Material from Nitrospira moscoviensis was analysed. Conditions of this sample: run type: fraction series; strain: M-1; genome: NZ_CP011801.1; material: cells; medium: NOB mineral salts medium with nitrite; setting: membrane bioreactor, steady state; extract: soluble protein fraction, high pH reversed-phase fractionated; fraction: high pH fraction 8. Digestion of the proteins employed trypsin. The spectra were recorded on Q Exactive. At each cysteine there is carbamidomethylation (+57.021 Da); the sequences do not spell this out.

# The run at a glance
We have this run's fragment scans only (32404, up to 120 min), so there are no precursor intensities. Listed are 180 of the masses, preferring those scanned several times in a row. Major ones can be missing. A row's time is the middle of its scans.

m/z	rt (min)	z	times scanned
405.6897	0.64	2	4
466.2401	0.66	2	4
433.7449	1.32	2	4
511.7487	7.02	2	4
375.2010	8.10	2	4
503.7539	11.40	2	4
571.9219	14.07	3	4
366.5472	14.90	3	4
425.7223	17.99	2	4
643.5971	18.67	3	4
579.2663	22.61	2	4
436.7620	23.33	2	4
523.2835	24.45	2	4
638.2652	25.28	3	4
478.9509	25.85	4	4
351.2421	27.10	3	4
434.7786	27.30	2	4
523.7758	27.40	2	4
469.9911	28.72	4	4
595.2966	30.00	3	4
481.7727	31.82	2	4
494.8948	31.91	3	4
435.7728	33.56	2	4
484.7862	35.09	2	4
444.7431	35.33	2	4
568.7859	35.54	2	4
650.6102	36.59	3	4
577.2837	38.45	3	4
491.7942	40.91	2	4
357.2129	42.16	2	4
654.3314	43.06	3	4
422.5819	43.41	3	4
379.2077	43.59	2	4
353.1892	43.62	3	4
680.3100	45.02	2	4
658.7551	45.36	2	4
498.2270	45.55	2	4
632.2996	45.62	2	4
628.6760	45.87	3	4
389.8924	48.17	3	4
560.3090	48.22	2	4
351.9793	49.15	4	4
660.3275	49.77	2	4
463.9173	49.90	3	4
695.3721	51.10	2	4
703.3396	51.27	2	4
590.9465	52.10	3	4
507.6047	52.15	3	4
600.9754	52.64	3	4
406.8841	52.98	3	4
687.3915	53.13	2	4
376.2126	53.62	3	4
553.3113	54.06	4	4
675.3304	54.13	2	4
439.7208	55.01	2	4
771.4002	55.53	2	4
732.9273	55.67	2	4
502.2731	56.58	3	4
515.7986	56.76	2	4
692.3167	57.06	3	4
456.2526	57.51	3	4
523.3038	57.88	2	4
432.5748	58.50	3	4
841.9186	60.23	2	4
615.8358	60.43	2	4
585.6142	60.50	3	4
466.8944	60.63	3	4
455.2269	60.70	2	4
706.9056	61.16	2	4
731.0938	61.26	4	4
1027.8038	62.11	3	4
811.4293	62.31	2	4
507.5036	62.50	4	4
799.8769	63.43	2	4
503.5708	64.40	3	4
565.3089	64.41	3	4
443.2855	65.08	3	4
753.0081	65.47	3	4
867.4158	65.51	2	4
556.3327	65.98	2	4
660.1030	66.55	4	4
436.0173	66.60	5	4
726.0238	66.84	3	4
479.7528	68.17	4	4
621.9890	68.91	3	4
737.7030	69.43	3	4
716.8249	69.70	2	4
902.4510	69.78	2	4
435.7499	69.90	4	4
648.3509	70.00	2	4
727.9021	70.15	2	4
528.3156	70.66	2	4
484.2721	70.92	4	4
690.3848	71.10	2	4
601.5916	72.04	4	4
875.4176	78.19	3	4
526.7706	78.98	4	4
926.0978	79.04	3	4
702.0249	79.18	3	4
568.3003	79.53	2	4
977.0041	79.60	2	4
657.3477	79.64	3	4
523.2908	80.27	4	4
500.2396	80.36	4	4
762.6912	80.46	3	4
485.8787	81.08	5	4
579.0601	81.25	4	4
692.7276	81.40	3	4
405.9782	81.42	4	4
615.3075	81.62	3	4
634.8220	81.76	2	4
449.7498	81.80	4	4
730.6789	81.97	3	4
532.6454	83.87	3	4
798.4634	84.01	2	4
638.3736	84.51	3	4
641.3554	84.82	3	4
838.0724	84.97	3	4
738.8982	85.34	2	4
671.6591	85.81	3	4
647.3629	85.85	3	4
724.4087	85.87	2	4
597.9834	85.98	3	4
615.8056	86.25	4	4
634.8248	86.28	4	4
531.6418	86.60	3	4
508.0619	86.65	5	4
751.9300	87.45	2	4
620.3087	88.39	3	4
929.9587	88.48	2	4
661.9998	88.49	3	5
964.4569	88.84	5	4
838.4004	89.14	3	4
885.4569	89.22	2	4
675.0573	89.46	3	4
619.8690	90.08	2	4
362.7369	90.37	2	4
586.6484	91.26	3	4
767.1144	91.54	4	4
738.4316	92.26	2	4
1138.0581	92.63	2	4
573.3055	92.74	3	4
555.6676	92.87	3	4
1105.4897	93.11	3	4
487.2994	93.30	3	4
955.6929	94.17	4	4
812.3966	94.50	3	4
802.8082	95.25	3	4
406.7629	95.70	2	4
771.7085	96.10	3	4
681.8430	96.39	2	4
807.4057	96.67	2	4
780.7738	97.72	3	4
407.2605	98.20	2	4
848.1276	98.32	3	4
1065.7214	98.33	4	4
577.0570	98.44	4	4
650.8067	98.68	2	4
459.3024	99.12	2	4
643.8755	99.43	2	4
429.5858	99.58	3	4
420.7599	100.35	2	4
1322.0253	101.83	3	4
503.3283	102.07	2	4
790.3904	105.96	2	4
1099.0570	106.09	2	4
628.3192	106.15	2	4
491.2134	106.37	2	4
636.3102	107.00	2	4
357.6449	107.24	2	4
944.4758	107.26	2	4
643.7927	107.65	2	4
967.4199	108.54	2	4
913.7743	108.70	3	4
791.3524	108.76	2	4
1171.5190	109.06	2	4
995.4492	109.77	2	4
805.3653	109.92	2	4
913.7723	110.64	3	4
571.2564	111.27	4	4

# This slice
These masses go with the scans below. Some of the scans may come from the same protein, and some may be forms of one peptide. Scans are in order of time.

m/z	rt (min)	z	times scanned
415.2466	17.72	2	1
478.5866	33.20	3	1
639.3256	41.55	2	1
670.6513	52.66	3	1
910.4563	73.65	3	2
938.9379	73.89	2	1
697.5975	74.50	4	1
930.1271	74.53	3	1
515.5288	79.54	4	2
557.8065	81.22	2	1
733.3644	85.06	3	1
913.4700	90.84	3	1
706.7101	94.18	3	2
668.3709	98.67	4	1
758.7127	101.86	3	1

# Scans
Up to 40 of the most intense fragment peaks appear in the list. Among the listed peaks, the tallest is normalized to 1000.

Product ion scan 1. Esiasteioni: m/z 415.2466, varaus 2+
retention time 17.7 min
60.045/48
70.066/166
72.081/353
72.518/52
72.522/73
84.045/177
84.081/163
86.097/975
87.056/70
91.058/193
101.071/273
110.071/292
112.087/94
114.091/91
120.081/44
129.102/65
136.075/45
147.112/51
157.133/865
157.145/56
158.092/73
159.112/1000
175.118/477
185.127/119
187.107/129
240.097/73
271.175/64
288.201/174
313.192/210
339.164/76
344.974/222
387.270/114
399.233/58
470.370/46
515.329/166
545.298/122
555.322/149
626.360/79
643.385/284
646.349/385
Peak identities:
60.045,a1
72.081,imm. V
84.045,imm. Q-NH3
86.097,imm. L/I
101.071,imm. Q
112.087,imm. R-NH3
158.092,y1-NH3
159.112,a2
175.118,y1
187.107,b2
271.175,y2-NH3
288.201,y2
387.270,y3
515.329,y4
626.360,y5-NH3
643.385,y5
Best hit: SVQQVLR
ID confidence: 0.99
Protein: Arginine--tRNA ligase (argS, A0A0K2GGE3)

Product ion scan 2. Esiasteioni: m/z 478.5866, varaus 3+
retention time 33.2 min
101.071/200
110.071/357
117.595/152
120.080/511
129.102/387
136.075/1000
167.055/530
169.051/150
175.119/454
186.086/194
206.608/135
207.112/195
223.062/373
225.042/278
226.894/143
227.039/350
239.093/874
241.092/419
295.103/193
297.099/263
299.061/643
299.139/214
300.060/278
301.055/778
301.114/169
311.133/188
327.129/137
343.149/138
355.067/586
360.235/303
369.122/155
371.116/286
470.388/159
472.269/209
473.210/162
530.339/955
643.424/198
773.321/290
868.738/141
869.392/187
Peak identities:
101.071,a1
136.075,imm. Y
175.119,y1
186.086,b2
301.114,internal-GGAD
311.133,b4-NH3
360.235,y3
472.269,y10^2
473.210,b5-H2O
530.339,y5
643.424,y6
773.321,b9-H2O
Best hit: QGAAYGGADIGLGKR
ID confidence: 0.90
Protein: Arginine--tRNA ligase (argS, A0A0K2GGE3)

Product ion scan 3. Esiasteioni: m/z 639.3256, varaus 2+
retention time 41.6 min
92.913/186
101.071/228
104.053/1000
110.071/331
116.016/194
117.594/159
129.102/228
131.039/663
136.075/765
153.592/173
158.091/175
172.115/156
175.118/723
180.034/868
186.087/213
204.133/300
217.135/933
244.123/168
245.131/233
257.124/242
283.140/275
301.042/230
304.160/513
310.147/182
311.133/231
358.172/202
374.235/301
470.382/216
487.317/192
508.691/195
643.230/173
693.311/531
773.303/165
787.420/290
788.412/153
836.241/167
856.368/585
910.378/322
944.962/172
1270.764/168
Against scan 2, this peptide measures about 156.10 Da lighter. The peaks in common include that scan's b2. Moved by the same mass: that scan's y3 to 204.133 (y2 here), y5 to 374.235 (y4 here), y6 to 487.317 (y5 here).
Peak identities:
101.071,a1
129.102,y1-H2O
136.075,imm. Y
158.091,a2
186.087,b2
204.133,y2
257.124,b3
310.147,b4-H2O
311.133,b4-NH3
374.235,y4
487.317,y5
773.303,b9-H2O
787.420,y9
Best hit: QGAAYGGADIGLGK
ID confidence: 0.90
Protein: Arginine--tRNA ligase (argS, A0A0K2GGE3)

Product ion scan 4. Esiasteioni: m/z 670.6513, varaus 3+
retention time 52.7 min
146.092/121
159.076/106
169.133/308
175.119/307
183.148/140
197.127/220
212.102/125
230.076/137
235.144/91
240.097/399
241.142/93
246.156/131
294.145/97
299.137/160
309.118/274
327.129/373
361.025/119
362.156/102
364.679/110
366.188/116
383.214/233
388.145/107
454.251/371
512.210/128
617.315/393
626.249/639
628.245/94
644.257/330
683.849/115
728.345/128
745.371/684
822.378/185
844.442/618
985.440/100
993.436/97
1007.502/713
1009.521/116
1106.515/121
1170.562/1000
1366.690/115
Peak identities:
159.076,internal-SA
169.133,internal-PV-CO
175.119,y1
197.127,internal-PV
212.102,internal-NP
230.076,internal-DN
240.097,b2-NH3
246.156,y2
327.129,b3-NH3
364.679,y6-NH3^2
366.188,y3-NH3
383.214,y3
388.145,internal-SADN
454.251,y4
512.210,b5-H2O
617.315,y5
626.249,b6-H2O
644.257,b6
683.849,y11^2
728.345,y6-NH3
745.371,y6
822.378,b8-H2O
844.442,y7
985.440,b9-H2O
1007.502,y8
1170.562,y9
1366.690,y11
Best hit: QQSADNPVYYVQYAHAR
ID confidence: 0.99
Protein: Arginine--tRNA ligase (argS, A0A0K2GGE3)

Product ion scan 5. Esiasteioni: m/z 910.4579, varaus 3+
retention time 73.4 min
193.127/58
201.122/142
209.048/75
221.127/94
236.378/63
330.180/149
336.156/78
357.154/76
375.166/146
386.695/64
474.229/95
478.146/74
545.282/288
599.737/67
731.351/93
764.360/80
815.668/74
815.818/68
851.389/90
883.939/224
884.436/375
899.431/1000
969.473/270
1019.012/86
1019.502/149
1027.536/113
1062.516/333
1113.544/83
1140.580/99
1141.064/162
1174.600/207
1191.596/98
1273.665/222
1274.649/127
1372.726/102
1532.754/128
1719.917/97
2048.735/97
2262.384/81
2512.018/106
Peak identities:
201.122,b2
330.180,b3-H2O
336.156,internal-SFT
545.282,y4
731.351,y6
883.939,y15^2
884.436,y15^2 isotope
899.431,y8
969.473,y17^2
1019.012,y18^2
1019.502,b20-NH3^2
1027.536,y9
1062.516,y19^2
1140.580,y21^2
1141.064,b22^2
1174.600,y10
1273.665,y11
1372.726,y12
1532.754,y13
Best hit: LSFTGVSVGNPHCVVFKPAGEPWSR as its M+1 isotope
ID confidence: 0.99
Protein: Diaminopimelate epimerase (dapF, A0A0K2G7Y1)

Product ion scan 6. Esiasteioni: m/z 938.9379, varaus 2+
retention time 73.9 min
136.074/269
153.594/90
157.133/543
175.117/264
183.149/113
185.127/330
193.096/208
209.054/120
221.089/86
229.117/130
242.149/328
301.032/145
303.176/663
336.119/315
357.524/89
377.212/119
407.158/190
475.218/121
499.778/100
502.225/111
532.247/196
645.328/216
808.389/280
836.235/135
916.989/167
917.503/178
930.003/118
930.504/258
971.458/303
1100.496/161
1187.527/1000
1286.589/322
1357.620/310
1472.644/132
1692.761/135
Peak identities:
136.074,imm. Y
157.133,a2
175.117,y1
185.127,b2
193.096,internal-GY-CO
221.089,internal-GY
242.149,b3
303.176,y3
336.119,internal-GYD
502.225,b5-H2O
532.247,y5
645.328,y6
808.389,y7
971.458,y8
1100.496,y9
1187.527,y10
1286.589,y11
1357.620,y12
1472.644,y13
1692.761,y15
Best hit: AIGYDAVSEYYINDAGR
ID confidence: 0.99
Protein: Arginine--tRNA ligase (argS, A0A0K2GGE3)

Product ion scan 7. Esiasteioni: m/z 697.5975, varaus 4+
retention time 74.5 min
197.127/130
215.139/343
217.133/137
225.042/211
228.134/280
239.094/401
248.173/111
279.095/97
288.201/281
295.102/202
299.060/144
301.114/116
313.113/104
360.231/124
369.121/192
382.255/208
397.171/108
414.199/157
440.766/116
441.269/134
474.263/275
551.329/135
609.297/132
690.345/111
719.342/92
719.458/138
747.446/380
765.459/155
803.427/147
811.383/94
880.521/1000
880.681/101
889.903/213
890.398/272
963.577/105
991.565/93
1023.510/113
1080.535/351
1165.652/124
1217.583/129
Peak identities:
215.139,a2
474.263,y4
551.329,b5-H2O
609.297,y11^2
690.345,y6
719.342,y13^2
747.446,b7-H2O
765.459,b7
803.427,y7
811.383,y22^3
889.903,y16^2
890.398,y16^2 isotope
991.565,b9-H2O
1023.510,y9
1080.535,y10
1217.583,y11
Best hit: ELLGRPVPFPEDGYHGGYITDVAER
ID confidence: 0.90
Protein: Arginine--tRNA ligase (argS, A0A0K2GGE3)

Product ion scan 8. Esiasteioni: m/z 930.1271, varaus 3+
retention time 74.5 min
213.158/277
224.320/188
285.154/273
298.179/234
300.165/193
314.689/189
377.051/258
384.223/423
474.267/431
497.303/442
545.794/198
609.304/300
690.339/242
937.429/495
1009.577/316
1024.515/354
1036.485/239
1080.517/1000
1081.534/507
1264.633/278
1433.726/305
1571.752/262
Peak identities:
474.267,y4
609.304,y11^2
690.339,y6
1009.577,b9
1080.517,y10
1264.633,y23-NH3^2
Best hit: ELLGRPVPFPEDGYHGGYITDVAER as its M+1 isotope
ID confidence: 0.60
Other possibilities: anything else (0.40)
Protein: Arginine--tRNA ligase (argS, A0A0K2GGE3), if the peptide is right

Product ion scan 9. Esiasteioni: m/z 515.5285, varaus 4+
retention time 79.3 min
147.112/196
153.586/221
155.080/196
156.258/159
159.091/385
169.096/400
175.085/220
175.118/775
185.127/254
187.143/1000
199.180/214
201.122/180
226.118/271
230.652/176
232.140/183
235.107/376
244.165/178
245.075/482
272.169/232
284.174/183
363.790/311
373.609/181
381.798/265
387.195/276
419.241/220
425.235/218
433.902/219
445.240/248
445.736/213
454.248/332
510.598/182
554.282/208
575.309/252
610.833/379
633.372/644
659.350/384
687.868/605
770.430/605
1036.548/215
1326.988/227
Peak identities:
155.080,internal-GP
169.096,internal-PA
175.118,y1
185.127,internal-AL
226.118,internal-GPA
245.075,b2
272.169,y2
419.241,y3
445.240,y7-H2O^2
445.736,y7-NH3^2
454.248,y7^2
554.282,b5-H2O
575.309,y9^2
610.833,y10^2
633.372,y5
659.350,y11^2
687.868,y12^2
770.430,y6
1036.548,y8
Best hit: EDLLTLGPALEHHTLFPR
ID confidence: 0.99
Protein: Diaminopimelate epimerase (dapF, A0A0K2G7Y1)

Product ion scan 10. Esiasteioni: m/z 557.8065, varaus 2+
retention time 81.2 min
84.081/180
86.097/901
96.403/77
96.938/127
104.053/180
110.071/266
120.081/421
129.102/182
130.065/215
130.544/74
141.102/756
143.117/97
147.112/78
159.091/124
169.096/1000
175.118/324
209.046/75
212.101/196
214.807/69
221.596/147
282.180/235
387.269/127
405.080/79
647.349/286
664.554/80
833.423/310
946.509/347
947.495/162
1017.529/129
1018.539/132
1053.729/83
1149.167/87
Peak identities:
86.097,imm. L/I
104.053,imm. M
141.102,a2
159.091,imm. W
169.096,b2
175.118,y1
282.180,b3
387.269,y3
647.349,y5
833.423,y6
946.509,y7
Best hit: PALWMEVLR
ID confidence: 0.99
Protein: Arginine--tRNA ligase (argS, A0A0K2GGE3)

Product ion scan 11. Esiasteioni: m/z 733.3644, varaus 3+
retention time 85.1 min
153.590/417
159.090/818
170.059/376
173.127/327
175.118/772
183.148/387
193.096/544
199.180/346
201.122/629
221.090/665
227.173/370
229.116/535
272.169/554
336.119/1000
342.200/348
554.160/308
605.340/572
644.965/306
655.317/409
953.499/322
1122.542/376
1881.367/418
Peak identities:
159.090,imm. W
175.118,y1
193.096,a2
199.180,internal-LL-CO
201.122,internal-DL-CO
221.090,b2
227.173,internal-LL
229.116,internal-DL
272.169,y2
336.119,b3
342.200,internal-DLL
605.340,y5
1122.542,y10
Best hit: GYDLLIDVWGADHHGYIPR as its M+1 isotope
ID confidence: 0.90
Protein: Arginine--tRNA ligase (argS, A0A0K2GGE3)

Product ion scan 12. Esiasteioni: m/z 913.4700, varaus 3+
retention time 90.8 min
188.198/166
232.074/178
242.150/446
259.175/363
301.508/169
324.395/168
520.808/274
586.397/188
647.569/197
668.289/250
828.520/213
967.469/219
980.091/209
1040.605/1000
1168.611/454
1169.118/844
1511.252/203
Peak identities:
232.074,internal-AC
242.150,b3
520.808,y9^2
586.397,y5
828.520,y7
1040.605,y9
1168.611,y22^2
1169.118,y22^2 isotope
Best hit: GIACPPAADTDLSVLTDPDELGLIRK as its M+1 isotope
ID confidence: 0.60
Other possibilities: anything else (0.40)
Protein: Arginine--tRNA ligase (argS, A0A0K2GGE3), if the peptide is right

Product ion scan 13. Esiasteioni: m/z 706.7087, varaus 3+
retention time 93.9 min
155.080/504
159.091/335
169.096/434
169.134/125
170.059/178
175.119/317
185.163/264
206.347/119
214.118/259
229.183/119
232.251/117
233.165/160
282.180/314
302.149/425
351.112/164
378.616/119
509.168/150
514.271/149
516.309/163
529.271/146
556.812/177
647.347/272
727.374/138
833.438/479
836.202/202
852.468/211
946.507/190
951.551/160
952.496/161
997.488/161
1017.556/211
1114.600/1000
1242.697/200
Against scan 10, the neutral mass is about 1003.51 Da heavier. Shared peaks include that scan's y1, y5, y6 and y7.
Peak identities:
155.080,b2
159.091,imm. W
169.096,internal-PA
175.119,y1
282.180,internal-PAL
302.149,b3
516.309,y4
529.271,b5
647.347,y5
727.374,b13-H2O^2
833.438,y6
852.468,y14^2
946.507,y7
1017.556,y8
1114.600,y9
1242.697,y10
Best hit: PGFLNM[Oxidation]TVKPALWMEVLR
ID confidence: 0.99
Protein: Arginine--tRNA ligase (argS, A0A0K2GGE3)

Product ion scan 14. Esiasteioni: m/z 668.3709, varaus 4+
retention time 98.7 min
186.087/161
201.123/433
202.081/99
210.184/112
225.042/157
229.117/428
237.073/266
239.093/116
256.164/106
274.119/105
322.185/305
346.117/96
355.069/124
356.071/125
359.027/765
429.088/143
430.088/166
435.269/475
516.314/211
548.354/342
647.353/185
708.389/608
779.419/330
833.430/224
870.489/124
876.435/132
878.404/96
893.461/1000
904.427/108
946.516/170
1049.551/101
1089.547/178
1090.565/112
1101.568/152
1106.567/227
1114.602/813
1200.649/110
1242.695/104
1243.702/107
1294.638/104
Against scan 10, this peptide measures about 1555.86 Da heavier. The peaks in common include scan 10's y5, y6 and y7.
Peak identities:
201.123,a2
229.117,b2
516.314,y4
647.353,y5
833.430,y6
870.489,b8
946.516,y7
1114.602,y9
1242.695,y10
1243.702,y10 isotope
Best hit: VEIARPGFLNMTVKPALWMEVLR
ID confidence: 0.90
Protein: Arginine--tRNA ligase (argS, A0A0K2GGE3)
Another precursor seems to contribute: AALSNSFGFGGVNACLIFR, charge 3, m/z 667.67; its peaks: b3 256.164, y2 322.185, y3 435.269, y4 548.354, y5 708.389, y6 779.419, y7 893.461, y9 1049.551, y10 1106.567

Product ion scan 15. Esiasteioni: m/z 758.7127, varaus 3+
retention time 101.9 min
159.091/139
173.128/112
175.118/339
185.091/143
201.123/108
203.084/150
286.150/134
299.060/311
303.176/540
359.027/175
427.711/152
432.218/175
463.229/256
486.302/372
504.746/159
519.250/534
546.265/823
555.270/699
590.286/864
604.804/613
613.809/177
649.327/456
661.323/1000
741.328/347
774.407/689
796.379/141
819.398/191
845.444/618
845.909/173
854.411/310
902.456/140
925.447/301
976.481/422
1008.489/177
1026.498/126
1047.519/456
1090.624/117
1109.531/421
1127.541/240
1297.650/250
Peak identities:
159.091,imm. W
173.128,internal-TV-CO
175.118,y1
201.123,internal-TV
203.084,internal-AM
286.150,y2-NH3
303.176,y2
427.711,b7^2
432.218,y3
463.229,b8^2
504.746,b9-H2O^2
519.250,y4
555.270,b10-H2O^2
590.286,y5
604.804,b11-H2O^2
613.809,b11^2
649.327,b12^2
661.323,y6
741.328,b6
774.407,y7
845.444,y8
854.411,b7
925.447,b8
976.481,y9
1008.489,b9-H2O
1026.498,b9
1047.519,y10
1109.531,b10-H2O
1127.541,b10
1297.650,b12
Best hit: RPEWGDLATTVAMALAASEQR as its M+1 isotope
ID confidence: 0.99
Protein: Arginine--tRNA ligase (argS, A0A0K2GGE3)

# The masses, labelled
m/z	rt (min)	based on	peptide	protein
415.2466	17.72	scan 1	SVQQVLR	argS
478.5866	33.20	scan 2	QGAAYGGADIGLGKR	argS
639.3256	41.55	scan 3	QGAAYGGADIGLGK	argS
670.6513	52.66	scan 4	QQSADNPVYYVQYAHAR	argS
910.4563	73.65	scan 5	LSFTGVSVGNPHCVVFKPAGEPWSR as its M+1 isotope	dapF
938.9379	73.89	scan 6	AIGYDAVSEYYINDAGR	argS
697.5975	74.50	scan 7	ELLGRPVPFPEDGYHGGYITDVAER	argS
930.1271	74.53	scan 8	ELLGRPVPFPEDGYHGGYITDVAER as its M+1 isotope (uncertain)	argS, if the peptide is right
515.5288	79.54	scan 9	EDLLTLGPALEHHTLFPR	dapF
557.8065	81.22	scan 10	PALWMEVLR	argS
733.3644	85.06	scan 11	GYDLLIDVWGADHHGYIPR as its M+1 isotope	argS
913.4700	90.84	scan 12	GIACPPAADTDLSVLTDPDELGLIRK as its M+1 isotope (uncertain)	argS, if the peptide is right
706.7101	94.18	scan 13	PGFLNM[Oxidation]TVKPALWMEVLR	argS
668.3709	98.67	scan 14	VEIARPGFLNMTVKPALWMEVLR	argS
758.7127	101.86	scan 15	RPEWGDLATTVAMALAASEQR as its M+1 isotope	argS

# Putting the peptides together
- Scans 1, 2, 3, 4, 6, 7, 10, 11, 13, 14 and 15: 11 peptides of Arginine--tRNA ligase (argS, A0A0K2GGE3). These scans cover residues 45-65, 88-110, 115-129, 163-179, 194-218, 336-354, 432-448 and 556-562 of its 576 residues. Scans 8 and 12 may belong here too.
- Scans 5 and 9: 2 peptides of Diaminopimelate epimerase (dapF, A0A0K2G7Y1). These scans cover residues 154-196 of its 289 residues.